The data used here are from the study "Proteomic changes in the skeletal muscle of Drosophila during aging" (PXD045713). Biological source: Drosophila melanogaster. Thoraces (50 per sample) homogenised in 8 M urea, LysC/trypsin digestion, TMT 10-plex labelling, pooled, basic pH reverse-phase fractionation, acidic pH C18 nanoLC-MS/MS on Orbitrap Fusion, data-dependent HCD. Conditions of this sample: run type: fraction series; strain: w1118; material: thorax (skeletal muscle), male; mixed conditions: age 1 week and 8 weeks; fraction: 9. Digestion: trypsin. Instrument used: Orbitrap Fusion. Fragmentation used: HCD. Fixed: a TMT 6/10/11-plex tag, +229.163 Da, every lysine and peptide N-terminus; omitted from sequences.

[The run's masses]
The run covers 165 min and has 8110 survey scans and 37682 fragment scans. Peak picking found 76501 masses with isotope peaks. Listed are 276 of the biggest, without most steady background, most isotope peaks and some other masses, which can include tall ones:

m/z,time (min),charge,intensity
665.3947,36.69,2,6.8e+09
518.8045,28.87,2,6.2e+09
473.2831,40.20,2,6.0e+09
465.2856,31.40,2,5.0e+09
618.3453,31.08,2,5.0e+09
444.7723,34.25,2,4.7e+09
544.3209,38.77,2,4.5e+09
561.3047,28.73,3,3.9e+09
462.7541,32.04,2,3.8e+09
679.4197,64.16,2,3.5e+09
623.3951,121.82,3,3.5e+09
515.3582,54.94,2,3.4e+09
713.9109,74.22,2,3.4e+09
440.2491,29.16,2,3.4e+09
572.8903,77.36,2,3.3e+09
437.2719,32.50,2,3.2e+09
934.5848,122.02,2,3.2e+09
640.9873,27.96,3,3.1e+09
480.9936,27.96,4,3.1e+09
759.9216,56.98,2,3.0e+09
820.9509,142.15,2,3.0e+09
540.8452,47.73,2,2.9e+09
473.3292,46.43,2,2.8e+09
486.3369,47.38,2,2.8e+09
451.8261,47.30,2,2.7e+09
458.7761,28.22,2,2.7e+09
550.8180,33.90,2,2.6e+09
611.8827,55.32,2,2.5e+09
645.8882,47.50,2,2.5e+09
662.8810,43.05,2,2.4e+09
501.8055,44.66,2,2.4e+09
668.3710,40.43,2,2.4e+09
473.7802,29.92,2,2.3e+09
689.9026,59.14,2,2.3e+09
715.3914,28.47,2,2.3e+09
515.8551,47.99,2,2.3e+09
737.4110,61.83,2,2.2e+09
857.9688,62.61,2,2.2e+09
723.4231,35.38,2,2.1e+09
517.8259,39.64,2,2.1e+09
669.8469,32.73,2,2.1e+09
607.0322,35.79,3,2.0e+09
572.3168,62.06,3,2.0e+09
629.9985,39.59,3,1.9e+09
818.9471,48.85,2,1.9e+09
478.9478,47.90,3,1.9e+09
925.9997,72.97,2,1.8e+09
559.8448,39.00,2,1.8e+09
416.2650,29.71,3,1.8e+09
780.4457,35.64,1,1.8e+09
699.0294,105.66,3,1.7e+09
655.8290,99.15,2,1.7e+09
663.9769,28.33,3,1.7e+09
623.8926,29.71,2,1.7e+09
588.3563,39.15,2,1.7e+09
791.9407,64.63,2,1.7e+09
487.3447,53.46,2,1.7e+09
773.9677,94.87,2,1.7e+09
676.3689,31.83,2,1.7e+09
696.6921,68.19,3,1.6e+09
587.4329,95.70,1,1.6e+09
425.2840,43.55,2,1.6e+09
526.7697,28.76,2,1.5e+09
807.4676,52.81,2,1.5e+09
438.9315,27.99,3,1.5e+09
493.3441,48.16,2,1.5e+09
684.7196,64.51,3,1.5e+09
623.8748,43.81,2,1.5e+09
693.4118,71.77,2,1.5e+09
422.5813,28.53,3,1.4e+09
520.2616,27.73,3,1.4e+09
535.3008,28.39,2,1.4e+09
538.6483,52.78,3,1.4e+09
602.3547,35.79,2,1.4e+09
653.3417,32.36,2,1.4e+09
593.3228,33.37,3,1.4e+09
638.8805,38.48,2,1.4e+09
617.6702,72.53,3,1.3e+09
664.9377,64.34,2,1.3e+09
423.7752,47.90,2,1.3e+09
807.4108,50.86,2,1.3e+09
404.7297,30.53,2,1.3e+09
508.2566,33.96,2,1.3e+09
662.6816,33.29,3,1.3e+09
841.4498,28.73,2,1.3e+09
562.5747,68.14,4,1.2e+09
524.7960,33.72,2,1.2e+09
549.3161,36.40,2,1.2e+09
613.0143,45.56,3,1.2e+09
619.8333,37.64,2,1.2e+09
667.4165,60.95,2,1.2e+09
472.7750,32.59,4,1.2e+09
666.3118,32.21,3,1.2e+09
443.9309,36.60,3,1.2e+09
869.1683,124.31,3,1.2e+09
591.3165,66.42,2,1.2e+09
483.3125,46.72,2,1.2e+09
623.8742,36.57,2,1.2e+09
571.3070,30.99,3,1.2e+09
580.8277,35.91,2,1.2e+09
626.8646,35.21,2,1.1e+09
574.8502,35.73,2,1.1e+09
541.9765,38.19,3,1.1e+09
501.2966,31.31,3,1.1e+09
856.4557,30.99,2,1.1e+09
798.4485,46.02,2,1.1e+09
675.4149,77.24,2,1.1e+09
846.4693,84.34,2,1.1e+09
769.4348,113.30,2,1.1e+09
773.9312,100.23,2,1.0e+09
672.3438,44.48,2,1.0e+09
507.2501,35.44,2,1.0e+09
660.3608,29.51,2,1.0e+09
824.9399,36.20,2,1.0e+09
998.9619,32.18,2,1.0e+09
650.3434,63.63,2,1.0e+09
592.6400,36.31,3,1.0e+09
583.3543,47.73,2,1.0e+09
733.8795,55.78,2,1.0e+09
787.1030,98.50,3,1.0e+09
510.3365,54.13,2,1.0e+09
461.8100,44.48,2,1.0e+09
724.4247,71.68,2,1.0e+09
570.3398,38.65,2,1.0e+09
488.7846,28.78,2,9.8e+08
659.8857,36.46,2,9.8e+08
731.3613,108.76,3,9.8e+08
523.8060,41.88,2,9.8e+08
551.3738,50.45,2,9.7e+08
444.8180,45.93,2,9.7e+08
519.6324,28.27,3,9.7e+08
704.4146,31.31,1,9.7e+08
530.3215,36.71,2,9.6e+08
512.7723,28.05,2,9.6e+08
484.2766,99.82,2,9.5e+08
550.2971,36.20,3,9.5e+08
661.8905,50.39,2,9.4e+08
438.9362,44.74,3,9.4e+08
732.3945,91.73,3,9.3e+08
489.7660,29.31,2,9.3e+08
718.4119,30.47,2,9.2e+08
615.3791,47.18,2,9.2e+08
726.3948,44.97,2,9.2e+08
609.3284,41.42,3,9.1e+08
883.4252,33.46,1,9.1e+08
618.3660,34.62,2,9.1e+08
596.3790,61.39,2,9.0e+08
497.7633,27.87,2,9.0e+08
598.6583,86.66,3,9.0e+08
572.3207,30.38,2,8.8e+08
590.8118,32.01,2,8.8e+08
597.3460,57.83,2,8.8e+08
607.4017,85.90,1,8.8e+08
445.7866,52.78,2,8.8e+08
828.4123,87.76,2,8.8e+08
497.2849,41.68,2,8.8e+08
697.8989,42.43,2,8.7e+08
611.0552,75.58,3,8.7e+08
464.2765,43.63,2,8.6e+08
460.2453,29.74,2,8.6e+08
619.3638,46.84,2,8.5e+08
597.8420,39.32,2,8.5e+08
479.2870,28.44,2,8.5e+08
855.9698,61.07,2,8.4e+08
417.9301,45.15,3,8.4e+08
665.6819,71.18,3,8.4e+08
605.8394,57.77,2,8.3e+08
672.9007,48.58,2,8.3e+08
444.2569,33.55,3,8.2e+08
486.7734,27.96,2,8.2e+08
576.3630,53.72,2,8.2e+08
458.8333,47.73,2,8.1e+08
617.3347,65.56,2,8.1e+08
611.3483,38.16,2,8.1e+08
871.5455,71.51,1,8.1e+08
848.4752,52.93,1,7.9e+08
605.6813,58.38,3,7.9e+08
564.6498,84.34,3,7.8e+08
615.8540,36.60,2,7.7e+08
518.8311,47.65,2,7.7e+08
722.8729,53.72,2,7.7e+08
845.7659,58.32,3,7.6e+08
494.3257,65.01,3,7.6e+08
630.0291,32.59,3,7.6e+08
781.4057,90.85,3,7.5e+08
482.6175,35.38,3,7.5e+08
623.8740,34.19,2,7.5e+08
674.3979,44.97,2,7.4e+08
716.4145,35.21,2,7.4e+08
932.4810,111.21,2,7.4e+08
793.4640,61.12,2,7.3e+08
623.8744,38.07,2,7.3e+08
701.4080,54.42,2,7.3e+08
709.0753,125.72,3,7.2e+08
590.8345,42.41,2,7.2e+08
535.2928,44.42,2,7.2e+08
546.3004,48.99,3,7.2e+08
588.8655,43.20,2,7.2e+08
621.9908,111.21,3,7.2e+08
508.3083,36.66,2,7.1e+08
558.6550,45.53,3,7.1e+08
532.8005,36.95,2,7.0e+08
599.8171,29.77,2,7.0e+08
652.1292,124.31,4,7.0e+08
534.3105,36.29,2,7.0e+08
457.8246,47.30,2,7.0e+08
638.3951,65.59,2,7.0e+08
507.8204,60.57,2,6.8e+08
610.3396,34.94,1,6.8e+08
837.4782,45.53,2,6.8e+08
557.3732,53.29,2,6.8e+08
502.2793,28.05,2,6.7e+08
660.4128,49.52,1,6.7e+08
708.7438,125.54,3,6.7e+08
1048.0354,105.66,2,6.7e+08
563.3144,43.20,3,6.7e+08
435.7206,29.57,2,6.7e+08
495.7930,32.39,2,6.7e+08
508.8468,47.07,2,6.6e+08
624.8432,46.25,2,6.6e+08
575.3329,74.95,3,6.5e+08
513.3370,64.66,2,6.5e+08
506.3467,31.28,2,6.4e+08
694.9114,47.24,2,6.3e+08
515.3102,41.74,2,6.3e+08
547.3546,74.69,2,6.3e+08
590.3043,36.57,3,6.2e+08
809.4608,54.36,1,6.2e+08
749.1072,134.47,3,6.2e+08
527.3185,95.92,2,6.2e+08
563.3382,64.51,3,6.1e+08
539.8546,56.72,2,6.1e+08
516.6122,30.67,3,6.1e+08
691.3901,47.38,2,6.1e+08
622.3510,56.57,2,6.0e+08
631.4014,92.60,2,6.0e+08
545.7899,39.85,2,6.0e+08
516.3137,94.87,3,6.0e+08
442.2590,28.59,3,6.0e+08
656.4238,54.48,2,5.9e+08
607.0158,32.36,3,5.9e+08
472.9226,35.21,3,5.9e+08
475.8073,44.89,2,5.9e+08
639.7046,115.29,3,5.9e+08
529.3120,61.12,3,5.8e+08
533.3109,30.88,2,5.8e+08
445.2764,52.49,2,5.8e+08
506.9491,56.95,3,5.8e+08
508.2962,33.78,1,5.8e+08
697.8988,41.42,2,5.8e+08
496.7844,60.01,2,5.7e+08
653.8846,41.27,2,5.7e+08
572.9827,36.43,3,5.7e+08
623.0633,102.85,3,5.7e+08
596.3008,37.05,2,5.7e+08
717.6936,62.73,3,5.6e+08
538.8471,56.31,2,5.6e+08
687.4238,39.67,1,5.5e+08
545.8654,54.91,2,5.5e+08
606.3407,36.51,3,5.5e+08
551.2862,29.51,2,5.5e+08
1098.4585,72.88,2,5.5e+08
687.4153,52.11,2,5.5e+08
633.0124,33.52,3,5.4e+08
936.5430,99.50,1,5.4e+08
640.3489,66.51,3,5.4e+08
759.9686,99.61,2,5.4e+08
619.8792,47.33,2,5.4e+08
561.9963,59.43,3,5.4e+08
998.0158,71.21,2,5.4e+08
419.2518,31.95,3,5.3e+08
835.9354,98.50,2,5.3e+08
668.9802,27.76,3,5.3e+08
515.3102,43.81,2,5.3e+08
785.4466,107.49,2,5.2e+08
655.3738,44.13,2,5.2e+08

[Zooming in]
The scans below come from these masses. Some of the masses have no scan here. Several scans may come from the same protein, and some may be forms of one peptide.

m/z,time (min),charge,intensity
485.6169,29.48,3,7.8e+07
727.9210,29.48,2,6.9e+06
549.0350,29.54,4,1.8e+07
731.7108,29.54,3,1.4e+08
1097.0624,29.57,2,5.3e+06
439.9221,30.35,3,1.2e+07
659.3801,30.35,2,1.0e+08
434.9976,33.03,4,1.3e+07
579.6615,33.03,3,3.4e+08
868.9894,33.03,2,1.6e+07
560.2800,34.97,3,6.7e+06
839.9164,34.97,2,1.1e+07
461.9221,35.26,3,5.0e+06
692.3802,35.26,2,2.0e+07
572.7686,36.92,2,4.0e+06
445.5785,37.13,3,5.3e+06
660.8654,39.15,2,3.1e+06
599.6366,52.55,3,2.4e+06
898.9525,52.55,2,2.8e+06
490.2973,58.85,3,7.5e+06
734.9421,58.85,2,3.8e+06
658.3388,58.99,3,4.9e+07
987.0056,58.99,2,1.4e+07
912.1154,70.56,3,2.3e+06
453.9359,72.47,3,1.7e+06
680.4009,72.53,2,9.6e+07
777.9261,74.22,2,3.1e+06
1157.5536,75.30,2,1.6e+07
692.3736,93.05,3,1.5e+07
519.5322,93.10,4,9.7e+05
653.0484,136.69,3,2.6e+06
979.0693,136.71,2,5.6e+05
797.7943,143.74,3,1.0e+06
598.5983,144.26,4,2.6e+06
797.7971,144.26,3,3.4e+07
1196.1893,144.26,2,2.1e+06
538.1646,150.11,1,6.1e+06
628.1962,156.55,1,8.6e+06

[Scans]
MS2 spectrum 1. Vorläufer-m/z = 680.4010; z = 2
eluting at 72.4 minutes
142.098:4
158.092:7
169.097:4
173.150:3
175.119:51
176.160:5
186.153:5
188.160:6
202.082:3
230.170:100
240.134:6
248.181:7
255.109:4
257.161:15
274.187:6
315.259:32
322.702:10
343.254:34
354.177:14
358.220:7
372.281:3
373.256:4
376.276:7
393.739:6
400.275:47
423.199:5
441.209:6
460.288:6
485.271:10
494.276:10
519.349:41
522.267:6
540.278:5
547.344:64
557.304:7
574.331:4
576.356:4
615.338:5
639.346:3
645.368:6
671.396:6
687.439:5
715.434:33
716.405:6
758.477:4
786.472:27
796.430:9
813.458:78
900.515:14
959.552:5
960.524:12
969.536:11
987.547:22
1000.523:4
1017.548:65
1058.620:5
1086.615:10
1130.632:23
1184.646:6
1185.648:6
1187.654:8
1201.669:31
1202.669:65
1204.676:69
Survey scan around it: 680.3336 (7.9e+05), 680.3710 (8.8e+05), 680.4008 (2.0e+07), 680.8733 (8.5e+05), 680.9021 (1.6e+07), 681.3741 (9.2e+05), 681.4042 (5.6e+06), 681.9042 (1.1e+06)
ID: LGFPAANSVVR
Match confidence: 99%
From: Sterol carrier protein 2 (ScpX, Q9VJ43)
Identified fragments:
158.092  y(1)-17
169.097  int PA
175.119  y(1)
202.082  int NS
230.170  intact tag
240.134  int PAA
257.161  y(2)-17
274.187  y(2)
315.259  a(1)
343.254  b(1)
354.177  int PAAN
372.281  a(2)
373.256  y(3)
400.275  b(2)
441.209  int PAANS
460.288  y(4)
519.349  a(3)
540.278  int PAANSV
547.344  b(3)
557.304  y(5)-17
574.331  y(5)
645.368  y(6)
671.396  precursor-18^2
687.439  a(5)
715.434  b(5)
716.405  y(7)
758.477  a(6)
786.472  b(6)
796.430  y(8)-17
813.458  y(8)
900.515  b(7)
959.552  a(8)
960.524  y(9)
969.536  b(8)-18
987.547  b(8)
1000.523  y(10)-17
1017.548  y(10)
1058.620  a(9)
1086.615  b(9)

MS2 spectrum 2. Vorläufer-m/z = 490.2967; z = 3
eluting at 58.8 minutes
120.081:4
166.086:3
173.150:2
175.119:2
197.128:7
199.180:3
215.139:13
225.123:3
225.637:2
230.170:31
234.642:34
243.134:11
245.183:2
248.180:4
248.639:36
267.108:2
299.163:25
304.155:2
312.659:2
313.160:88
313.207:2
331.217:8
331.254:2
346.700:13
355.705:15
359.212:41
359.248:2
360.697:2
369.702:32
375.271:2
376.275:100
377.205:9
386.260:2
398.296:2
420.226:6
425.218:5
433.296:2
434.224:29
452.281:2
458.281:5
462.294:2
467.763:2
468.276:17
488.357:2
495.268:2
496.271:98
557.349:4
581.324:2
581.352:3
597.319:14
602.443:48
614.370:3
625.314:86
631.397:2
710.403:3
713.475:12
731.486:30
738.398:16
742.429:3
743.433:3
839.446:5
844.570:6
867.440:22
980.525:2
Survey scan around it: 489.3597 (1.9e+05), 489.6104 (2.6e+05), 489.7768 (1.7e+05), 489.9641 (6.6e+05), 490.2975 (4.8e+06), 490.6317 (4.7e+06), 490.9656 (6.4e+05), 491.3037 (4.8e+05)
ID: EHELELLK
Match confidence: 99%
From: Regeneration, isoform B (rgn, M9PFV8)
Identified fragments:
215.139  int EL-28
225.123  int EL-18
230.170  intact tag
243.134  int EL
245.183  y(2)^2
248.639  b(2)^2
267.108  int HE
304.155  b(3)-18^2
313.160  b(3)^2
331.217  a(1)
359.212  b(1)
359.248  y(1)-17
360.697  b(4)-18^2
369.702  b(4)^2
376.275  y(1)
425.218  b(5)-18^2
434.224  b(5)^2
468.276  a(2)
496.271  b(2)
597.319  a(3)
602.443  y(3)
625.314  b(3)
710.403  a(4)
713.475  y(4)-18
731.486  y(4)
738.398  b(4)
839.446  a(5)
844.570  y(5)
867.440  b(5)
980.525  b(6)

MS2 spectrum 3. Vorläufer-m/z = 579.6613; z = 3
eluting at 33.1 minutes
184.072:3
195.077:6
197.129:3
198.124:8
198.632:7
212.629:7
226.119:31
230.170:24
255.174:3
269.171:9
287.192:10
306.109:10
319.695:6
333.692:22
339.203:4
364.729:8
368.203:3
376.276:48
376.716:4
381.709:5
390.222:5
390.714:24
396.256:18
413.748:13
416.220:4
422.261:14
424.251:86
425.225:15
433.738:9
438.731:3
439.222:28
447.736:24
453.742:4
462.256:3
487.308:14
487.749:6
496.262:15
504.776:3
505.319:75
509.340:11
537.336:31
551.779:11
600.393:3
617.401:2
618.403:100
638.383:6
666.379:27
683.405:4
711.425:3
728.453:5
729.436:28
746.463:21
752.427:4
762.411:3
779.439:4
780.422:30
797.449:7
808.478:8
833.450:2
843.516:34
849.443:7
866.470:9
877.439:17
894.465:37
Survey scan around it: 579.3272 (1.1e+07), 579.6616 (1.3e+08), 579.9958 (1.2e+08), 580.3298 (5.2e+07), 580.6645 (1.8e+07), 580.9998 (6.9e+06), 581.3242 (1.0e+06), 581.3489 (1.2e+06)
ID: GHLENNPQLEK
Match confidence: 99%
From: Large ribosomal subunit protein uL10 (RpLP0, P19889)
Identified fragments:
198.124  int PQ-28
212.629  b(2)^2
226.119  int PQ
230.170  intact tag
269.171  b(3)^2
287.192  b(1)
333.692  b(4)^2
339.203  int PQL
364.729  y(4)-18^2
376.276  y(1)
381.709  b(5)-18^2
390.714  b(5)^2
396.256  a(2)
413.748  y(5)-17^2
422.261  y(5)^2
424.251  b(2)
438.731  b(6)-18^2
439.222  b(6)-17^2
447.736  b(6)^2
487.308  y(2)-18
487.749  b(7)-17^2
496.262  b(7)^2
505.319  y(2)
509.340  a(3)
537.336  b(3)
551.779  b(8)-17^2
600.393  y(3)-18
618.403  y(3)
638.383  a(4)
666.379  b(4)
728.453  y(4)-18
729.436  y(4)-17
746.463  y(4)
752.427  a(5)
762.411  b(5)-18
780.422  b(5)
843.516  y(5)
866.470  a(6)
877.439  b(6)-17
894.465  b(6)

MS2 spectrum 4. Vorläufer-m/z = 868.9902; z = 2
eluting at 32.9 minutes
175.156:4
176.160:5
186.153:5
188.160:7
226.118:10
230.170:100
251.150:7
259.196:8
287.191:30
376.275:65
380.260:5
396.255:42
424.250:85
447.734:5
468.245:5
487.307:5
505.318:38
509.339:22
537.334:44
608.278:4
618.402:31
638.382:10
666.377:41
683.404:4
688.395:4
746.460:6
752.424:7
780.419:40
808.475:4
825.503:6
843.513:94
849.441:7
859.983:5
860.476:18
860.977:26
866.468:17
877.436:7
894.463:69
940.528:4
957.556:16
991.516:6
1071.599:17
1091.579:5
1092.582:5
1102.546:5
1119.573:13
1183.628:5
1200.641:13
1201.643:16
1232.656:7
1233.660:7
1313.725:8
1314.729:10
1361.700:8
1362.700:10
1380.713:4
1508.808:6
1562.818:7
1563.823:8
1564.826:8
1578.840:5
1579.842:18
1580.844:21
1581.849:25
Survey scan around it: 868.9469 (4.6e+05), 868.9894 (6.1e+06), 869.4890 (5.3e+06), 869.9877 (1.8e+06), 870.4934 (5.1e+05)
Same neutral mass as scan 3, at another charge and at about the same time. The peaks in common include scan 3's b(5), b(6), b(6)^2, y(1), y(2), y(3), y(4) and y(5).
ID: GHLENNPQLEK
Match confidence: 99%
From: Large ribosomal subunit protein uL10 (RpLP0, P19889)
Identified fragments:
226.118  int PQ
230.170  intact tag
251.150  int HL
259.196  a(1)
287.191  b(1)
376.275  y(1)
396.255  a(2)
424.250  b(2)
447.734  b(6)^2
468.245  int PQLE
487.307  y(2)-18
505.318  y(2)
509.339  a(3)
537.334  b(3)
618.402  y(3)
638.382  a(4)
666.377  b(4)
746.460  y(4)
752.424  a(5)
780.419  b(5)
825.503  y(5)-18
843.513  y(5)
859.983  precursor-18^2
860.476  precursor-17^2
860.977  precursor-17^2 13C
866.468  a(6)
877.436  b(6)-17
894.463  b(6)
940.528  y(6)-17
957.556  y(6)
991.516  b(7)
1071.599  y(7)
1091.579  a(8)
1092.582  a(8) 13C
1102.546  b(8)-17
1119.573  b(8)
1200.641  y(8)
1201.643  y(8) 13C
1232.656  b(9)
1233.660  b(9) 13C
1313.725  y(9)
1314.729  y(9) 13C
1361.700  b(10)
1362.700  b(10) 13C

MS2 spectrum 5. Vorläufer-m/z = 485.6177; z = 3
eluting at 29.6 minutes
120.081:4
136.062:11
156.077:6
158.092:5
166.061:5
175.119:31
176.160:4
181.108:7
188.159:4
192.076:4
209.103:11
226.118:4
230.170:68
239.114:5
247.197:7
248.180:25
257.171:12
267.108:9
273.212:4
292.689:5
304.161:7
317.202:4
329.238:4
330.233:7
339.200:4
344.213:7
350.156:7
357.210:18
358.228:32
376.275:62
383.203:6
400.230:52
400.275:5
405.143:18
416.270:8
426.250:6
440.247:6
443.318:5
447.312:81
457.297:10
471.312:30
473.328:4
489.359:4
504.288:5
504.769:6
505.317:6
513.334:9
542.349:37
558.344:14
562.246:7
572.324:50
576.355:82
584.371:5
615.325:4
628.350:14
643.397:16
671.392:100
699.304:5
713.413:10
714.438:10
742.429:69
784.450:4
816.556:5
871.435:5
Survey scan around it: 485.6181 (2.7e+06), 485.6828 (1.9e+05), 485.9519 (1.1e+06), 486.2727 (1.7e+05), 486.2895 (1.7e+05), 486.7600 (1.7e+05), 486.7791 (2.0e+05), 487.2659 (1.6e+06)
ID: QLAEAHEAK
Match confidence: 99%
From: Regeneration, isoform B (rgn, M9PFV8)
Identified fragments:
181.108  int AH-28
209.103  int AH
230.170  intact tag
239.114  int HE-28
267.108  int HE
330.233  a(1)
357.210  y(4)^2
358.228  b(1)
376.275  y(1)
440.247  b(6)^2
443.318  a(2)
447.312  y(2)
471.312  b(2)
504.769  b(7)^2
542.349  b(3)
558.344  y(3)-18
576.355  y(3)
643.397  a(4)
671.392  b(4)
713.413  y(4)
714.438  a(5)
742.429  b(5)
784.450  y(5)

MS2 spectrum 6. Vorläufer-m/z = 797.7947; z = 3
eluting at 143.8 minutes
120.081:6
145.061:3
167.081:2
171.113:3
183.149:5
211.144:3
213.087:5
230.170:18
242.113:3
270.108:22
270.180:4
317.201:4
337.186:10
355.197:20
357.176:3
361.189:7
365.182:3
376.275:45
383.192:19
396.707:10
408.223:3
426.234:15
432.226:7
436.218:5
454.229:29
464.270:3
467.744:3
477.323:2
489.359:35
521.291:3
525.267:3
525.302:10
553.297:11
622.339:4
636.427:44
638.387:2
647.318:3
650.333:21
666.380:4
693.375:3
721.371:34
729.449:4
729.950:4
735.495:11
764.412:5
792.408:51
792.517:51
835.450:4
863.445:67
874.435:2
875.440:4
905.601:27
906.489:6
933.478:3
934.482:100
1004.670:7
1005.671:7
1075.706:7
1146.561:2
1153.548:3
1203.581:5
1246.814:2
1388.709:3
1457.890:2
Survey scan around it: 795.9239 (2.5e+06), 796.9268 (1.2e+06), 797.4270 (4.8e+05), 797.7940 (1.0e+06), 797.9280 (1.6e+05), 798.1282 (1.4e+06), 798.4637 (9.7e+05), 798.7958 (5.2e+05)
ID: SFGEAAAAPDGLAVLGVFLK
Match confidence: 99%
From: Carbonic anhydrase (CAH1, Q9V396)
Identified fragments:
120.081  Imm-F
171.113  int GL
213.087  int PD
230.170  intact tag
270.108  int PDG
270.180  int VLG
317.201  b(1)
357.176  int DGLA
376.275  y(1)
383.192  int PDGL
454.229  int PDGLA
464.270  b(2)
489.359  y(2)
521.291  b(3)
553.297  int PDGLAV
622.339  a(4)
636.427  y(3)
650.333  b(4)
693.375  a(5)
721.371  b(5)
729.449  y(12)^2
729.950  y(12)^2 13C
735.495  y(4)
764.412  a(6)
792.408  b(6)
792.517  y(5)
835.450  a(7)
863.445  b(7)
905.601  y(6)
906.489  a(8)
934.482  b(8)
1004.670  y(7)
1005.671  y(7) 13C
1075.706  y(8)
1146.561  b(10)
1203.581  b(11)
1457.890  y(12)

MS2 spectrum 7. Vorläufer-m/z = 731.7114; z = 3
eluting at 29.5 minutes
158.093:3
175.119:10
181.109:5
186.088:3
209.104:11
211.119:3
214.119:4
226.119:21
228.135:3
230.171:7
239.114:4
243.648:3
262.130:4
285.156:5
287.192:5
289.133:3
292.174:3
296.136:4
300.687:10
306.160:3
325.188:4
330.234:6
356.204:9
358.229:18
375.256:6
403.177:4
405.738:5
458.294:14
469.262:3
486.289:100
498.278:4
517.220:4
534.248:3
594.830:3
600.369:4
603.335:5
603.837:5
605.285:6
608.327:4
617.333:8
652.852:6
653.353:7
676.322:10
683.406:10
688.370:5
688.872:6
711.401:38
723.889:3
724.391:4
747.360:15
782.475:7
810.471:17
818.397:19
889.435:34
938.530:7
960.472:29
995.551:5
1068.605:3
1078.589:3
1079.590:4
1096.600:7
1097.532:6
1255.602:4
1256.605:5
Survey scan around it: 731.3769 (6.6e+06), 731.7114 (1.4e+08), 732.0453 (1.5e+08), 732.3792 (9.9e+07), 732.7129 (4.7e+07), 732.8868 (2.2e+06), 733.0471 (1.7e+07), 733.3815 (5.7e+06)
ID: GAQPQVQGTHAAAAAANNMR
Match confidence: 99%
From: Polyadenylate-binding protein (pAbp, P21187)
Identified fragments:
158.093  y(1)-17
175.119  y(1)
181.109  int HA-28
186.088  int QG
209.104  int HA
211.119  int TH-28
214.119  int AAA
226.119  int QP
228.135  int QV
230.171  intact tag
239.114  int TH
285.156  int VQG
287.192  b(1)
289.133  y(2)-17
296.136  int GTH
306.160  y(2)
325.188  int PQV
330.234  a(2)
358.229  b(2)
403.177  y(3)-17
458.294  a(3)
469.262  b(3)-17
486.289  b(3)
517.220  y(4)-17
534.248  y(4)
605.285  y(5)
608.327  b(10)-18^2
617.333  b(10)^2
652.852  b(11)^2
653.353  b(11)^2 13C
676.322  y(6)
683.406  a(5)
688.370  b(12)^2
688.872  b(12)^2 13C
711.401  b(5)
723.889  b(13)^2
724.391  b(13)^2 13C
747.360  y(7)
782.475  a(6)
810.471  b(6)
818.397  y(8)
889.435  y(9)
938.530  b(7)
960.472  y(10)
995.551  b(8)
1068.605  a(9)
1078.589  b(9)-18
1079.590  b(9)-18 13C
1096.600  b(9)
1097.532  y(11)
1255.602  y(13)
1256.605  y(13) 13C

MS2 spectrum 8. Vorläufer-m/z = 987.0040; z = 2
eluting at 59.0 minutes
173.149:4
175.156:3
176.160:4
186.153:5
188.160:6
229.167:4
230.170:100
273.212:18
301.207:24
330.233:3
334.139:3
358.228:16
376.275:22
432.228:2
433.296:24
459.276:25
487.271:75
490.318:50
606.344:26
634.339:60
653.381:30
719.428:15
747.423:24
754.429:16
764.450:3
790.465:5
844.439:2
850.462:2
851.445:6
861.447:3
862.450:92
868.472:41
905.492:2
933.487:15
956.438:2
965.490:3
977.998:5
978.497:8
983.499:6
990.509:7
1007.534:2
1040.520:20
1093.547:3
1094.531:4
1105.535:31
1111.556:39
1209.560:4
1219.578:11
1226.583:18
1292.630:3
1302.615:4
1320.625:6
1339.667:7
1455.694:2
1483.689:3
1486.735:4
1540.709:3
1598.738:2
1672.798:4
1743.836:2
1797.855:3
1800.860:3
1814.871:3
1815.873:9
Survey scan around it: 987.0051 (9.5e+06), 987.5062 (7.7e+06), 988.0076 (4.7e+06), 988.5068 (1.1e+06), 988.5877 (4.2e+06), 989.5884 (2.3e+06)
ID: AGEFIDAGDNTYGGK
Match confidence: 99%
From: Sterol carrier protein 2 (ScpX, Q9VJ43)
Identified fragments:
230.170  intact tag
273.212  a(1)
301.207  b(1)
330.233  a(2)
334.139  int GEF
358.228  b(2)
376.275  y(1)
433.296  y(2)
459.276  a(3)
487.271  b(3)
490.318  y(3)
606.344  a(4)
634.339  b(4)
653.381  y(4)
719.428  a(5)
747.423  b(5)
754.429  y(5)
844.439  b(6)-18
850.462  y(6)-18
851.445  y(6)-17
862.450  b(6)
868.472  y(6)
905.492  a(7)
933.487  b(7)
965.490  y(7)-18
977.998  precursor-18^2
978.497  precursor-17^2
983.499  y(7)
990.509  b(8)
1040.520  y(8)
1093.547  y(9)-18
1094.531  y(9)-17
1105.535  b(9)
1111.556  y(9)
1209.560  y(10)-17
1219.578  b(10)
1226.583  y(10)
1292.630  a(11)
1302.615  b(11)-18
1320.625  b(11)
1339.667  y(11)
1455.694  a(12)
1483.689  b(12)
1486.735  y(12)
1540.709  b(13)
1598.738  y(13)-17
1672.798  y(14)

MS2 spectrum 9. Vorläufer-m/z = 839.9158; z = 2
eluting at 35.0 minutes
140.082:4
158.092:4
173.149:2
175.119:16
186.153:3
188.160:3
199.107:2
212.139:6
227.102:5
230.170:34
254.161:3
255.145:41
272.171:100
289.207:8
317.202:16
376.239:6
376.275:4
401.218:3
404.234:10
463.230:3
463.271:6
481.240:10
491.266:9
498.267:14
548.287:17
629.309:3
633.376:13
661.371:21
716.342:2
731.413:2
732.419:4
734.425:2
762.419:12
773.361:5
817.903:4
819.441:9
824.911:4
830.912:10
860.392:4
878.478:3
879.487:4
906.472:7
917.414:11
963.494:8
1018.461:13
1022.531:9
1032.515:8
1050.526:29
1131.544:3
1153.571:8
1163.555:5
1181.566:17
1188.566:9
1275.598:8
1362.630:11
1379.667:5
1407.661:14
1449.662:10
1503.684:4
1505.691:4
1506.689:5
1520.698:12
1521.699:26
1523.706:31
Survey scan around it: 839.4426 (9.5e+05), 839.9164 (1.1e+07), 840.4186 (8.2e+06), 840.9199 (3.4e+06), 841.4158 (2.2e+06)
ID: SSSGLTGSGSMPEPR
Match confidence: 99%
From: RH09039p (Dmel\CG14591, Q7JRB2)
Identified fragments:
158.092  y(1)-17
175.119  y(1)
199.107  int PE-28
227.102  int PE
230.170  intact tag
254.161  y(2)-18
255.145  y(2)-17
272.171  y(2)
289.207  a(1)
317.202  b(1)
376.239  a(2)
401.218  y(3)
404.234  b(2)
463.271  a(3)
481.240  y(4)-17
491.266  b(3)
498.267  y(4)
548.287  b(4)
629.309  y(5)
633.376  a(5)
661.371  b(5)
716.342  y(6)
734.425  a(6)
762.419  b(6)
773.361  y(7)
819.441  b(7)
830.912  precursor-18^2
860.392  y(8)
878.478  a(8)
906.472  b(8)
917.414  y(9)
963.494  b(9)
1018.461  y(10)
1022.531  a(10)
1032.515  b(10)-18
1050.526  b(10)
1131.544  y(11)
1153.571  a(11)
1163.555  b(11)-18
1181.566  b(11)
1188.566  y(12)
1275.598  y(13)
1362.630  y(14)
1379.667  a(13)
1407.661  b(13)

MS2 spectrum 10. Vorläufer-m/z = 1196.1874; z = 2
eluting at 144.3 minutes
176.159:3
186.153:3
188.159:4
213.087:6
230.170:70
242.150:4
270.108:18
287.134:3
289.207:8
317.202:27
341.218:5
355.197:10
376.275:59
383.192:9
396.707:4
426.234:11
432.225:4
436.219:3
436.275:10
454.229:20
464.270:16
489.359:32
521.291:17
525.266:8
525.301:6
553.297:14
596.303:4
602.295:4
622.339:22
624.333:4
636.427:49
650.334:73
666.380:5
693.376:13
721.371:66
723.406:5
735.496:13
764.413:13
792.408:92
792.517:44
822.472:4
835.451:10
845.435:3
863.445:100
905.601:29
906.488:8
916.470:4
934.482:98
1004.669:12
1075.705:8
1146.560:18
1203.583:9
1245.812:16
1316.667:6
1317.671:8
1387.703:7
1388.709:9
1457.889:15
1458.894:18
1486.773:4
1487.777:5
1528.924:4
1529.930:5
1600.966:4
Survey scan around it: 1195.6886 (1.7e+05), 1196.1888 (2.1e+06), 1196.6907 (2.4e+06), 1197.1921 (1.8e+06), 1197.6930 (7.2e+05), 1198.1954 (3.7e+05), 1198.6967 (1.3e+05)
The same neutral mass as scan 6, at another charge. Shared peaks include scan 6's y(2), y(3), y(4), y(5), y(6), y(7), y(8) and y(12).
ID: SFGEAAAAPDGLAVLGVFLK
Match confidence: 99%
From: Carbonic anhydrase (CAH1, Q9V396)
Identified fragments:
213.087  int PD
230.170  intact tag
242.150  int GLA
270.108  int PDG
289.207  a(1)
317.202  b(1)
341.218  int GLAV
376.275  y(1)
383.192  int PDGL
436.275  a(2)
454.229  int PDGLA
464.270  b(2)
489.359  y(2)
521.291  b(3)
553.297  int PDGLAV
622.339  a(4)
636.427  y(3)
650.334  b(4)
693.376  a(5)
721.371  b(5)
735.496  y(4)
764.413  a(6)
792.408  b(6)
792.517  y(5)
835.451  a(7)
845.435  b(7)-18
863.445  b(7)
905.601  y(6)
906.488  a(8)
916.470  b(8)-18
934.482  b(8)
1004.669  y(7)
1075.705  y(8)
1146.560  b(10)
1203.583  b(11)
1245.812  y(10)
1316.667  b(12)
1317.671  b(12) 13C
1387.703  b(13)
1388.709  b(13) 13C
1457.889  y(12)
1458.894  y(12) 13C
1486.773  b(14)
1487.777  b(14) 13C
1528.924  y(13)
1529.930  y(13) 13C

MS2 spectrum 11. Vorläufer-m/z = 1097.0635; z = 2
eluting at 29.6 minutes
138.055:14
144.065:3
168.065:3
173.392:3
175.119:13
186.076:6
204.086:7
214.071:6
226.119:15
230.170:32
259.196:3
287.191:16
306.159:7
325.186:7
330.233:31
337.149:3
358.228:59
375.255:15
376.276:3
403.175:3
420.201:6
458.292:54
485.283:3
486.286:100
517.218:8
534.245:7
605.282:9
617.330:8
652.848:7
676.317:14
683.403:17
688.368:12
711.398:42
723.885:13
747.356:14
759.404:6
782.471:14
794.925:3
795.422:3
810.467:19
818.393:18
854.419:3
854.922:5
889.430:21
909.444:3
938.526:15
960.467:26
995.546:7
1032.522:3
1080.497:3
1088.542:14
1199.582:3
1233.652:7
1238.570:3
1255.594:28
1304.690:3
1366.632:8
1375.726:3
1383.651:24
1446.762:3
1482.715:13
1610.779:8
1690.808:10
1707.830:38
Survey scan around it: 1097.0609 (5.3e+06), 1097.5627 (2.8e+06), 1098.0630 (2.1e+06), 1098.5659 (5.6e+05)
Same neutral mass as scan 7, at another charge and at about the same time. Recurring here: that scan's y(4), y(5), y(6), y(7), y(8), y(9), y(10) and y(13).
ID: GAQPQVQGTHAAAAAANNMR
Match confidence: 99%
From: Polyadenylate-binding protein (pAbp, P21187)
Identified fragments:
175.119  y(1)
226.119  int QP
230.170  intact tag
259.196  a(1)
287.191  b(1)
306.159  y(2)
325.186  int PQV
330.233  a(2)
358.228  b(2)
403.175  y(3)-17
420.201  y(3)
458.292  a(3)
486.286  b(3)
517.218  y(4)-17
534.245  y(4)
605.282  y(5)
617.330  b(10)^2
652.848  b(11)^2
676.317  y(6)
683.403  a(5)
688.368  b(12)^2
711.398  b(5)
723.885  b(13)^2
747.356  y(7)
759.404  b(14)^2
782.471  a(6)
794.925  b(15)^2
795.422  b(15)^2 13C
810.467  b(6)
818.393  y(8)
854.419  y(17)^2
854.922  y(17)^2 13C
889.430  y(9)
909.444  y(18)-18^2
938.526  b(7)
960.467  y(10)
995.546  b(8)
1080.497  y(11)-17
1088.542  precursor-17^2
1233.652  b(10)
1238.570  y(13)-17
1255.594  y(13)
1304.690  b(11)
1366.632  y(14)-17
1375.726  b(12)
1383.651  y(14)
1446.762  b(13)
1482.715  y(15)
1610.779  y(16)
1690.808  y(17)-17
1707.830  y(17)

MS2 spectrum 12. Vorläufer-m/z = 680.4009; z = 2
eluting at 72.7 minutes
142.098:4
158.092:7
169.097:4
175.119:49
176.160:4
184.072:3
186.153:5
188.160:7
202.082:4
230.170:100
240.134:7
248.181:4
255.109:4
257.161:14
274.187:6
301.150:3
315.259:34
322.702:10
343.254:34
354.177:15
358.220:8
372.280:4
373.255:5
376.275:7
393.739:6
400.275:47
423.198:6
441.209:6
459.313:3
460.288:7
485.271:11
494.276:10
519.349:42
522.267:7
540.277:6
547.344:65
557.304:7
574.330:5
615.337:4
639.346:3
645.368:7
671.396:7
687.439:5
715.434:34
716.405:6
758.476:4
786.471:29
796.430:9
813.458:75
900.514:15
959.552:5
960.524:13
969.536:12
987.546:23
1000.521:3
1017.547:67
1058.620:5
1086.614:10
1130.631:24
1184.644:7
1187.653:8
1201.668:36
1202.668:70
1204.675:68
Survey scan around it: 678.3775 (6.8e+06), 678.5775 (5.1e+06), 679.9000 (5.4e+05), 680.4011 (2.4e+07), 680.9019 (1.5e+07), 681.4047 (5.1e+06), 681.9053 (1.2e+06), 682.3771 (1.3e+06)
The same precursor as scan 1 and at about the same time. Shared peaks include that scan's y(3), y(4), y(5), y(6), y(7), y(8), y(9) and y(10).
ID: LGFPAANSVVR
Match confidence: 99%
From: Sterol carrier protein 2 (ScpX, Q9VJ43)
Identified fragments:
158.092  y(1)-17
169.097  int PA
175.119  y(1)
184.072  int NS-18
202.082  int NS
230.170  intact tag
240.134  int PAA
257.161  y(2)-17
274.187  y(2)
301.150  int NSV
315.259  a(1)
343.254  b(1)
354.177  int PAAN
372.280  a(2)
373.255  y(3)
400.275  b(2)
441.209  int PAANS
460.288  y(4)
519.349  a(3)
540.277  int PAANSV
547.344  b(3)
557.304  y(5)-17
574.330  y(5)
645.368  y(6)
671.396  precursor-18^2
687.439  a(5)
715.434  b(5)
716.405  y(7)
758.476  a(6)
786.471  b(6)
796.430  y(8)-17
813.458  y(8)
900.514  b(7)
959.552  a(8)
960.524  y(9)
969.536  b(8)-18
987.546  b(8)
1000.521  y(10)-17
1017.547  y(10)
1058.620  a(9)
1086.614  b(9)

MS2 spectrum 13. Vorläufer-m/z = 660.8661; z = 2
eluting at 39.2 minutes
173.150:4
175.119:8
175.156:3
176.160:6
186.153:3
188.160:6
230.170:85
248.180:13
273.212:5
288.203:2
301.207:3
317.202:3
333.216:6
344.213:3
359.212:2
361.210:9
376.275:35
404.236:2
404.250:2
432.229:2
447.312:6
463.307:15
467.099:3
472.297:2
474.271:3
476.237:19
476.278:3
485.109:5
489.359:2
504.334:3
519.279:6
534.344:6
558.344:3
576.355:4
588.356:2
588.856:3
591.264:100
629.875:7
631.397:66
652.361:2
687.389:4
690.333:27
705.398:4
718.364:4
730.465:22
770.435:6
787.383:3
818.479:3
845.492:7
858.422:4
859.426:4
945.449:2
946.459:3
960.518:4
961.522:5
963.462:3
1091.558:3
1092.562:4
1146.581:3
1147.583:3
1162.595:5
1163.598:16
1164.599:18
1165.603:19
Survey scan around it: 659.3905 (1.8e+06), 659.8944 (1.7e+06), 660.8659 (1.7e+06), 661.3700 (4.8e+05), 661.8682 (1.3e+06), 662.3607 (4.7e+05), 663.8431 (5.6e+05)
ID: MDDVPASK
Match confidence: 99%
From: CLIP-associating protein (chb, Q9NBD7)
Identified fragments:
230.170  intact tag
333.216  a(1)
361.210  b(1)
376.275  y(1)
463.307  y(2)
476.237  b(2)
534.344  y(3)
591.264  b(3)
631.397  y(4)
690.333  b(4)
730.465  y(5)
787.383  b(5)
845.492  y(6)
858.422  b(6)
859.426  b(6) 13C
945.449  b(7)
960.518  y(7)
961.522  y(7) 13C

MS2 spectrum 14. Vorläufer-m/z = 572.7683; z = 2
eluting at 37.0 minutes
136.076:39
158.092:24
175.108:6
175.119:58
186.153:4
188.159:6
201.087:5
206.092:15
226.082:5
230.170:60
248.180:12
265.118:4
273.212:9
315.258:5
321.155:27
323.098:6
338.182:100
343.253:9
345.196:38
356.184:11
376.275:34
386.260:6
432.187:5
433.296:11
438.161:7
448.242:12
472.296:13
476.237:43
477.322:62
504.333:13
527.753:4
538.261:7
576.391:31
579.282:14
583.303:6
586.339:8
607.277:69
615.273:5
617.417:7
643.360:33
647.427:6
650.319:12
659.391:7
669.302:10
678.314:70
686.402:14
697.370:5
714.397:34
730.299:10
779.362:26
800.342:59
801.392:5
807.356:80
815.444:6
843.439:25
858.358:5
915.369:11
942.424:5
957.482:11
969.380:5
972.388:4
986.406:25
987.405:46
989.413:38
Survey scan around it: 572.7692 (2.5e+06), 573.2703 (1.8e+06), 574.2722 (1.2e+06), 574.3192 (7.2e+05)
ID: DMMAEYR
Match confidence: 99%
From: Kinesin-like protein Klp10A (Klp10A, Q960Z0)
Identified fragments:
136.076  Imm-Y
158.092  y(1)-17
175.119  y(1)
201.087  int AE
230.170  intact tag
321.155  y(2)-17
338.182  y(2)
345.196  b(1)
448.242  a(2)
476.237  b(2)
538.261  y(4)
579.282  a(3)
607.277  b(3)
650.319  a(4)
669.302  y(5)
678.314  b(4)
779.362  a(5)
800.342  y(6)
807.356  b(5)

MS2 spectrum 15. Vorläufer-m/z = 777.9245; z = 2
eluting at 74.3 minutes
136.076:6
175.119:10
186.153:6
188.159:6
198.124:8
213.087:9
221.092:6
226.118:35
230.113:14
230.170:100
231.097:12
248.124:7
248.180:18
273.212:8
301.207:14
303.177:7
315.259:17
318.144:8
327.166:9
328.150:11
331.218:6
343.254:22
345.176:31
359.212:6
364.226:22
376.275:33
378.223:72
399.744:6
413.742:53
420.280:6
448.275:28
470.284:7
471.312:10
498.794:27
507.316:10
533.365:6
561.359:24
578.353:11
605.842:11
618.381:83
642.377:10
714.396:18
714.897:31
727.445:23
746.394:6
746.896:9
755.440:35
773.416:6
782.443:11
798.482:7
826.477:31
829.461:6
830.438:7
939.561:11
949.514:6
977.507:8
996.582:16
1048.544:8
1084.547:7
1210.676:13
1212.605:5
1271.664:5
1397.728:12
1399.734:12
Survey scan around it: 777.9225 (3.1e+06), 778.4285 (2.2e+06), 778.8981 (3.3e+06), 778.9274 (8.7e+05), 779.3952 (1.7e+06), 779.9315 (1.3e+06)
ID: IQGNMGFAMK
Match confidence: 90%
From: Sterol carrier protein 2 (ScpX, Q9VJ43)
Identified fragments:
230.170  intact tag
315.259  a(1)
343.254  b(1)
376.275  y(1)
471.312  b(2)
507.316  y(2)
578.353  y(3)
642.377  b(4)
773.416  b(5)
782.443  y(5)
830.438  b(6)
949.514  a(7)
977.507  b(7)
1048.544  b(8)
1084.547  y(8)
1212.605  y(9)

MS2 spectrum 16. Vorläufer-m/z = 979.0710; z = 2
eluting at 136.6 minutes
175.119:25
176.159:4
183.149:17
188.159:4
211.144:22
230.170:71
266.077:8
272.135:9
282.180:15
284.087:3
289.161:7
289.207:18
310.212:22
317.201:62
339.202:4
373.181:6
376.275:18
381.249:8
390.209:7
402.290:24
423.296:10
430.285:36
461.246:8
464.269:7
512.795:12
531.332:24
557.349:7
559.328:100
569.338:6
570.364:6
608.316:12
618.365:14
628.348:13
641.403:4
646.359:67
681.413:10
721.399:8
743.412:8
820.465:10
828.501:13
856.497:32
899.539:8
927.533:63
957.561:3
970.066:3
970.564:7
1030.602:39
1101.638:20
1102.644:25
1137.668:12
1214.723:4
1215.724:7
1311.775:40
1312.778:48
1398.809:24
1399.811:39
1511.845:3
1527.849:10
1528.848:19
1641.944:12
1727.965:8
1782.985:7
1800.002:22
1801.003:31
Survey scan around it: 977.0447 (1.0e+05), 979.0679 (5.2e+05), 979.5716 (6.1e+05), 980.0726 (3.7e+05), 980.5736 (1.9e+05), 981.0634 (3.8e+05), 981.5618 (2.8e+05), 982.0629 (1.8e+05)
ID: SLESPIAPIVIFATNR
Match confidence: 99%
From: RuvB-like helicase 1 (pont, Q9VH07)
Identified fragments:
175.119  y(1)
183.149  int PI-28
211.144  int PI
230.170  intact tag
272.135  y(2)-17
282.180  int PIA
289.161  y(2)
289.207  a(1)
310.212  int PIV
317.201  b(1)
373.181  y(3)-17
381.249  int APIV
390.209  y(3)
402.290  a(2)
423.296  int PIVI
430.285  b(2)
461.246  y(4)
531.332  a(3)
559.328  b(3)
570.364  int PIVIF
608.316  y(5)
618.365  a(4)
628.348  b(4)-18
641.403  int PIVIFA
646.359  b(4)
721.399  y(6)
743.412  b(5)
820.465  y(7)
828.501  a(6)
856.497  b(6)
899.539  a(7)
927.533  b(7)
970.066  precursor-18^2
970.564  precursor-18^2 13C
1030.602  y(9)
1101.638  y(10)
1102.644  y(10) 13C
1137.668  b(9)
1214.723  y(11)
1311.775  y(12)
1312.778  y(12) 13C
1398.809  y(13)
1399.811  y(13) 13C
1527.849  y(14)
1528.848  y(14) 13C

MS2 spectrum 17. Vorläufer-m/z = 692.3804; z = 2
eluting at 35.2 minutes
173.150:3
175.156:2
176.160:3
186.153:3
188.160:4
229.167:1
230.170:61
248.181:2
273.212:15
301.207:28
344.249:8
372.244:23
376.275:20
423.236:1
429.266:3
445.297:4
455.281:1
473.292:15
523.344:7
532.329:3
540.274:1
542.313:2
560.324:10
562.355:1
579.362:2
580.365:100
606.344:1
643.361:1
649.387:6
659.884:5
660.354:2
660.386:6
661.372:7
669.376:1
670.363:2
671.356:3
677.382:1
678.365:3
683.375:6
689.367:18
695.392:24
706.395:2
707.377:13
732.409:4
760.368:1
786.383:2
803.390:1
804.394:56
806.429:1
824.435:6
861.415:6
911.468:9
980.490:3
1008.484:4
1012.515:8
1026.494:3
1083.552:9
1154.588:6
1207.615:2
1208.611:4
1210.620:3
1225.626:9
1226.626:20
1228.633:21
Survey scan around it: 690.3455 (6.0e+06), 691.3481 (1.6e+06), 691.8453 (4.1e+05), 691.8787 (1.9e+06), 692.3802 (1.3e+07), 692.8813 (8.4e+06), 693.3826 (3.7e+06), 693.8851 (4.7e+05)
ID: AATSEDGFK
Match confidence: 99%
From: Sterol carrier protein 2 (ScpX, Q9VJ43)
Identified fragments:
230.170  intact tag
273.212  a(1)
301.207  b(1)
344.249  a(2)
372.244  b(2)
376.275  y(1)
445.297  a(3)
455.281  b(3)-18
473.292  b(3)
523.344  y(2)
532.329  a(4)
542.313  b(4)-18
560.324  b(4)
562.355  y(3)-18
580.365  y(3)
661.372  a(5)
671.356  b(5)-18
677.382  y(4)-18
678.365  y(4)-17
683.375  precursor-18^2
689.367  b(5)
695.392  y(4)
786.383  b(6)-18
804.394  b(6)
806.429  y(5)-18
824.435  y(5)
861.415  b(7)
911.468  y(6)
980.490  a(8)
1008.484  b(8)
1012.515  y(7)
1083.552  y(8)

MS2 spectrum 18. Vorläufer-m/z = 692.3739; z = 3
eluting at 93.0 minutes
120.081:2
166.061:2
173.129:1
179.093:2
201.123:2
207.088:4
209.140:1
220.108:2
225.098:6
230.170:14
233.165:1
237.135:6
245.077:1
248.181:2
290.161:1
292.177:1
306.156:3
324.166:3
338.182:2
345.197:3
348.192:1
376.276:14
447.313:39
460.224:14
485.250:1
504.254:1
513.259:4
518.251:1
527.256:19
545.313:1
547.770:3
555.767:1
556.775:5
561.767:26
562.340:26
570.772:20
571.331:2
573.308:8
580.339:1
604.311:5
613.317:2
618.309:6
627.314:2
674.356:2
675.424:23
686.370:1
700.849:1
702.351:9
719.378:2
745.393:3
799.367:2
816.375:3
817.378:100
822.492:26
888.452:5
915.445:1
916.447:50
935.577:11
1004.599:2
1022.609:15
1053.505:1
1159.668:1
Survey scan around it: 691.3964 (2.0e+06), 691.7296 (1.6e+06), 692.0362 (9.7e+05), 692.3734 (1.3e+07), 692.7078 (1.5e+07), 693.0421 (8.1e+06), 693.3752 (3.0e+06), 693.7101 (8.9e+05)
ID: DDIEDVHSLFLDAK
Match confidence: 99%
From: RuvB-like helicase 1 (pont, Q9VH07)
Identified fragments:
120.081  Imm-F
173.129  int SL-28
201.123  int SL
207.088  int HS-18
209.140  int VH-28
225.098  int HS
230.170  intact tag
237.135  int VH
245.077  int ED
306.156  int VHS-18
324.166  int VHS
338.182  int HSL
345.197  b(1)
348.192  int SLF
376.276  y(1)
447.313  y(2)
460.224  b(2)
485.250  int HSLF
518.251  b(7)-18^2
527.256  b(7)^2
545.313  a(3)
561.767  b(8)-18^2
562.340  y(3)
570.772  b(8)^2
571.331  y(8)-18^2
573.308  b(3)
580.339  y(8)^2
618.309  b(9)-18^2
627.314  b(9)^2
674.356  a(4)
675.424  y(4)
686.370  precursor-18^3
700.849  b(10)^2
702.351  b(4)
799.367  b(5)-18
817.378  b(5)
822.492  y(5)
888.452  a(6)
916.447  b(6)
935.577  y(6)
1004.599  y(7)-18
1022.609  y(7)
1053.505  b(7)
1159.668  y(8)

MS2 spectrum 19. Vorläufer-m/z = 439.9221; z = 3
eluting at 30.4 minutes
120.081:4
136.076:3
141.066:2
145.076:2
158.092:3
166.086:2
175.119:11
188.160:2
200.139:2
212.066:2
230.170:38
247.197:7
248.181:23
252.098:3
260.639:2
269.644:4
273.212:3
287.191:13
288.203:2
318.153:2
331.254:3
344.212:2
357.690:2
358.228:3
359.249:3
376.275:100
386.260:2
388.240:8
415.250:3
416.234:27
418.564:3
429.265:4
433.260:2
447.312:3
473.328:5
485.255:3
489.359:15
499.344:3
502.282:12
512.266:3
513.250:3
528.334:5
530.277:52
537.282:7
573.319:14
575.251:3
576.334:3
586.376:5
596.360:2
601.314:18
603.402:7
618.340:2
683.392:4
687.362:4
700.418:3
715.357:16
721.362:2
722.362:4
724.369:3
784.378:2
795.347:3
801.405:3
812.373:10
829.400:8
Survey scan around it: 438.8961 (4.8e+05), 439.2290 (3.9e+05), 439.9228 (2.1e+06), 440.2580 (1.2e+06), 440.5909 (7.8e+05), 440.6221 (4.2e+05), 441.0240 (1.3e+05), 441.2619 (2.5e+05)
ID: GENANNIK
Match confidence: 99%
From: Leucine-rich PPR motif-containing protein, mitochondrial (bsf, Q9VJ86)
Identified fragments:
230.170  intact tag
287.191  b(1)
359.249  y(1)-17
376.275  y(1)
388.240  a(2)
416.234  b(2)
489.359  y(2)
502.282  a(3)
512.266  b(3)-18
513.250  b(3)-17
530.277  b(3)
573.319  a(4)
586.376  y(3)-17
601.314  b(4)
603.402  y(3)
687.362  a(5)
700.418  y(4)-17
715.357  b(5)
801.405  a(6)
812.373  b(6)-17
829.400  b(6)

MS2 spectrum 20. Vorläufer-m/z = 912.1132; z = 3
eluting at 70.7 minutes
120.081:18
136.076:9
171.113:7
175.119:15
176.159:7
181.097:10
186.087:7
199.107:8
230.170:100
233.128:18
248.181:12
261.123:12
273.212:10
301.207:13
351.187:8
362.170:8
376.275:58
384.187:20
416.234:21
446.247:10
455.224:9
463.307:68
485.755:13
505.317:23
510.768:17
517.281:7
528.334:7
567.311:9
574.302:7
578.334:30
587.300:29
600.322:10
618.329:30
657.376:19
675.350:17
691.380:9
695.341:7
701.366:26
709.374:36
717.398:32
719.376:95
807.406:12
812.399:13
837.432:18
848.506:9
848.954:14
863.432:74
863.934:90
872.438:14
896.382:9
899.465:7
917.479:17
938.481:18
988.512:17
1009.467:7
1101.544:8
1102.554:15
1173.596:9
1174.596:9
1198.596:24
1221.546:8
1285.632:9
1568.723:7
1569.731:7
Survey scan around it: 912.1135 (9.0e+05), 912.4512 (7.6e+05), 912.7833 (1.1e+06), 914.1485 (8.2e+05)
ID: ADTTTPTANAFESPYTQMDSK
Match confidence: 99%
From: Homeotic protein female sterile (fs(1)h, P13709)
Identified fragments:
120.081  Imm-F
136.076  Imm-Y
171.113  int TP-28
181.097  int TP-18
186.087  int AN
199.107  int TP
230.170  intact tag
233.128  int PY-28
261.123  int PY
273.212  a(1)
301.207  b(1)
362.170  int PYT
376.275  y(1)
384.187  int PTAN
416.234  b(2)
455.224  int PTANA
463.307  y(2)
517.281  b(3)
578.334  y(3)
600.322  b(4)-18
618.329  b(4)
691.380  a(5)
701.366  b(5)-18
709.374  y(4)
719.376  b(5)
837.432  y(5)
899.465  b(7)-18
917.479  b(7)
938.481  y(6)
988.512  b(8)
1101.544  y(7)
1102.554  b(9)
1173.596  b(10)
1174.596  b(10) 13C
1198.596  y(8)
1285.632  y(9)

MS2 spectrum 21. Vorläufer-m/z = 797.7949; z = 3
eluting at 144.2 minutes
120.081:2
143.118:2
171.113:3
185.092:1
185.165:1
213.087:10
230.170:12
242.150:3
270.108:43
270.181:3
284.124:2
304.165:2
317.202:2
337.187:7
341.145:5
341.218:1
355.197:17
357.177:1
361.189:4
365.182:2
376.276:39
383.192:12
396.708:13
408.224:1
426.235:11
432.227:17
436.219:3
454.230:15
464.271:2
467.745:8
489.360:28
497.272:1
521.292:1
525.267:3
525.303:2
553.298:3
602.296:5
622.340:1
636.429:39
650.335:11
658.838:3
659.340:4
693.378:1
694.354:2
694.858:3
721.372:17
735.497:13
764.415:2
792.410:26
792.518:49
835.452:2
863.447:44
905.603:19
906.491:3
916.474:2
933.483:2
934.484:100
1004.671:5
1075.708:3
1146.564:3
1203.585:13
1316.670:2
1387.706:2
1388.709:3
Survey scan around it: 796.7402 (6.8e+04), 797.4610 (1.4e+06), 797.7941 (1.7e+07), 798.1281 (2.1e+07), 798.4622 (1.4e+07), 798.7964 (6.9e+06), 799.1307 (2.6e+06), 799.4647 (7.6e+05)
The same precursor as scan 6 and at about the same time. Recurring here: that scan's y(1), y(2), y(3), y(4), y(5), y(6), y(7) and y(8).
ID: SFGEAAAAPDGLAVLGVFLK
Match confidence: 99%
From: Carbonic anhydrase (CAH1, Q9V396)
Identified fragments:
120.081  Imm-F
143.118  int GL-28
171.113  int GL
185.092  int PD-28
213.087  int PD
230.170  intact tag
242.150  int GLA
270.108  int PDG
270.181  int VLG
284.124  int APD
304.165  int GVF
317.202  b(1)
341.145  int APDG
341.218  int GLAV
357.177  int DGLA
376.276  y(1)
383.192  int PDGL
454.230  int PDGLA
464.271  b(2)
489.360  y(2)
521.292  b(3)
553.298  int PDGLAV
622.340  a(4)
636.429  y(3)
650.335  b(4)
693.378  a(5)
721.372  b(5)
735.497  y(4)
764.415  a(6)
792.410  b(6)
792.518  y(5)
835.452  a(7)
863.447  b(7)
905.603  y(6)
906.491  a(8)
916.474  b(8)-18
934.484  b(8)
1004.671  y(7)
1075.708  y(8)
1146.564  b(10)
1203.585  b(11)
1316.670  b(12)
1387.706  b(13)
1388.709  b(13) 13C

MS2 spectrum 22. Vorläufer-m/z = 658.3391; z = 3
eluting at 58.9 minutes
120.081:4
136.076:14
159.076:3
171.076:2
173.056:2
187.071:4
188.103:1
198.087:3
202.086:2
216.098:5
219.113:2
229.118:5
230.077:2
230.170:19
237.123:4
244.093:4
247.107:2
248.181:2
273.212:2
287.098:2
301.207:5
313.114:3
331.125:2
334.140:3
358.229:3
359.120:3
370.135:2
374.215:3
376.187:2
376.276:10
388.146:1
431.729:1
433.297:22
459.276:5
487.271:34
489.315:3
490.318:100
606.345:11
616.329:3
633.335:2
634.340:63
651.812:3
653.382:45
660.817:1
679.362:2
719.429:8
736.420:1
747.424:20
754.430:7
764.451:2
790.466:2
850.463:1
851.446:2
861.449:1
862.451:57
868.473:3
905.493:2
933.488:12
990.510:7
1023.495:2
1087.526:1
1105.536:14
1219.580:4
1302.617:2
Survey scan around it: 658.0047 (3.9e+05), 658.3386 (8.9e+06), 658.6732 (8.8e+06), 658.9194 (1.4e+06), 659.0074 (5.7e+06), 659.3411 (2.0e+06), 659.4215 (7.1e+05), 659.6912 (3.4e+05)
The same neutral mass as scan 8, in a different charge state and at about the same time. The peaks in common include that scan's b(9), b(10), y(1), y(2), y(3), y(4), y(5) and y(6).
ID: AGEFIDAGDNTYGGK
Match confidence: 99%
From: Sterol carrier protein 2 (ScpX, Q9VJ43)
Identified fragments:
120.081  Imm-F
136.076  Imm-Y
159.076  int GE-28
173.056  int GD
187.071  int GE
188.103  int NT-28
198.087  int NT-18
216.098  int NT
229.118  int ID
230.077  int DN
230.170  intact tag
244.093  int DAG
273.212  a(1)
287.098  int GDN
301.207  b(1)
313.114  int DNT-18
331.125  int DNT
334.140  int GEF
358.229  b(2)
359.120  int DAGD
376.187  int FID
376.276  y(1)
388.146  int GDNT
433.297  y(2)
459.276  a(3)
487.271  b(3)
490.318  y(3)
606.345  a(4)
616.329  b(4)-18
634.340  b(4)
653.382  y(4)
719.429  a(5)
736.420  y(5)-18
747.424  b(5)
754.430  y(5)
850.463  y(6)-18
851.446  y(6)-17
862.451  b(6)
868.473  y(6)
905.493  a(7)
933.488  b(7)
990.510  b(8)
1023.495  y(8)-17
1087.526  b(9)-18
1105.536  b(9)
1219.580  b(10)
1302.617  b(11)-18

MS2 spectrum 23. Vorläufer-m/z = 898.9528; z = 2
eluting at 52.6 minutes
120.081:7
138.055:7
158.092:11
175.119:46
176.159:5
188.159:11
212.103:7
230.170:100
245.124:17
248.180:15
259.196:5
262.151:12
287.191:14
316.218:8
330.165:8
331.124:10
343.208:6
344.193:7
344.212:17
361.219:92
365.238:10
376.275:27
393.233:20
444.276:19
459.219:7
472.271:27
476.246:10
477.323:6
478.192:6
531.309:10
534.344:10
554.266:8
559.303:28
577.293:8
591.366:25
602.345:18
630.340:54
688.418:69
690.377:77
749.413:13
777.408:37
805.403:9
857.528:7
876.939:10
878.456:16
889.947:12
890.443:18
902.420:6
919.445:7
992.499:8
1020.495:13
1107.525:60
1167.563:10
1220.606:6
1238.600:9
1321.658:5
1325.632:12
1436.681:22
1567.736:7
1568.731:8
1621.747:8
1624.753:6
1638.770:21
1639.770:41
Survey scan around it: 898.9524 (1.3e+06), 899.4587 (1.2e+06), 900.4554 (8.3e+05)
ID: GGQSAFTNDLTDVSR
Match confidence: 99%
From: RNA helicase (Rs1, Q7JQN4)
Identified fragments:
120.081  Imm-F
158.092  y(1)-17
175.119  y(1)
230.170  intact tag
245.124  y(2)-17
259.196  a(1)
262.151  y(2)
287.191  b(1)
316.218  a(2)
330.165  int DLT
331.124  int TND
343.208  y(3)-18
344.193  y(3)-17
344.212  b(2)
361.219  y(3)
444.276  a(3)
459.219  y(4)-17
472.271  b(3)
476.246  y(4)
478.192  int FTND
531.309  a(4)
559.303  b(4)
577.293  y(5)
602.345  a(5)
630.340  b(5)
690.377  y(6)
749.413  a(6)
777.408  b(6)
805.403  y(7)
878.456  b(7)
889.947  precursor-18^2
890.443  precursor-17^2
902.420  y(8)-17
919.445  y(8)
992.499  b(8)
1020.495  y(9)
1107.525  b(9)
1167.563  y(10)
1220.606  b(10)
1238.600  y(11)
1321.658  b(11)
1325.632  y(12)
1436.681  b(12)

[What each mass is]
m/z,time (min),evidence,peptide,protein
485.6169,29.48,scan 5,QLAEAHEAK,rgn
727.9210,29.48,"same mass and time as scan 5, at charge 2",QLAEAHEAK,rgn
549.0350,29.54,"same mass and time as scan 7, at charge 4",GAQPQVQGTHAAAAAANNMR,pAbp
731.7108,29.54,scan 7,GAQPQVQGTHAAAAAANNMR,pAbp
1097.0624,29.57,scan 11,GAQPQVQGTHAAAAAANNMR,pAbp
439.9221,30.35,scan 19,GENANNIK,bsf
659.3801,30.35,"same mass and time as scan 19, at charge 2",GENANNIK,bsf
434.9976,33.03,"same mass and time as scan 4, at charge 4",GHLENNPQLEK,RpLP0
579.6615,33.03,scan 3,GHLENNPQLEK,RpLP0
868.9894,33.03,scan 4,GHLENNPQLEK,RpLP0
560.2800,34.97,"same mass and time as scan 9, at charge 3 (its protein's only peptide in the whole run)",SSSGLTGSGSMPEPR,RH09039p (Q7JRB2) (rests on one peptide)
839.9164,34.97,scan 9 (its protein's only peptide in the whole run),SSSGLTGSGSMPEPR,RH09039p (Q7JRB2) (rests on one peptide)
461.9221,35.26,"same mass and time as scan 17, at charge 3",AATSEDGFK,ScpX
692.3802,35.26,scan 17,AATSEDGFK,ScpX
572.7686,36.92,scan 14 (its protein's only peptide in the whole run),DMMAEYR,Klp10A (rests on one peptide)
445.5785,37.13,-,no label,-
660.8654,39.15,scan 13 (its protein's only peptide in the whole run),MDDVPASK,chb (rests on one peptide)
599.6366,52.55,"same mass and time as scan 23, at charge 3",GGQSAFTNDLTDVSR,Rs1
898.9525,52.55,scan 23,GGQSAFTNDLTDVSR,Rs1
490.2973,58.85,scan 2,EHELELLK,rgn
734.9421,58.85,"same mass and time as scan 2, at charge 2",EHELELLK,rgn
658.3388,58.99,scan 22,AGEFIDAGDNTYGGK,ScpX
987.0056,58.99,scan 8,AGEFIDAGDNTYGGK,ScpX
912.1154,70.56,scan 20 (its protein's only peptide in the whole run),ADTTTPTANAFESPYTQMDSK,fs(1)h (rests on one peptide)
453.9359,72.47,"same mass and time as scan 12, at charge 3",LGFPAANSVVR,ScpX
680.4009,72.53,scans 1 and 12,LGFPAANSVVR,ScpX
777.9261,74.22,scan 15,IQGNMGFAMK,ScpX
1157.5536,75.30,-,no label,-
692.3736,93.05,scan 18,DDIEDVHSLFLDAK,pont
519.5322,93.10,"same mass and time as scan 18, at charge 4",DDIEDVHSLFLDAK,pont
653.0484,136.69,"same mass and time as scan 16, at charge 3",SLESPIAPIVIFATNR,pont
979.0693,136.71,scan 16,SLESPIAPIVIFATNR,pont
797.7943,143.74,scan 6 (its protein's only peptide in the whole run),SFGEAAAAPDGLAVLGVFLK,CAH1 (rests on one peptide)
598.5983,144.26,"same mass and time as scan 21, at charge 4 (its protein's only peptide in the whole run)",SFGEAAAAPDGLAVLGVFLK,CAH1 (rests on one peptide)
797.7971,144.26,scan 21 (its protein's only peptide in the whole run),SFGEAAAAPDGLAVLGVFLK,CAH1 (rests on one peptide)
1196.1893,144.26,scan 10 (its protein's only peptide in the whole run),SFGEAAAAPDGLAVLGVFLK,CAH1 (rests on one peptide)
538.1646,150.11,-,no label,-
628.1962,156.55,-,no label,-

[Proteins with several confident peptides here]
- Scans 1, 8, 12, 15, 17 and 22: 4 peptides of Sterol carrier protein 2 (ScpX, Q9VJ43). These scans cover residues 319-333, 397-407, 415-423 and 516-525 of its 544 residues.
- Scans 2 and 5: 2 peptides of Regeneration, isoform B (rgn, M9PFV8). These scans cover residues 500-507 and 592-600 of its 808 residues.
- Scans 16 and 18: 2 peptides of RuvB-like helicase 1 (pont, Q9VH07). These scans cover residues 318-333 and 428-441 of its 456 residues.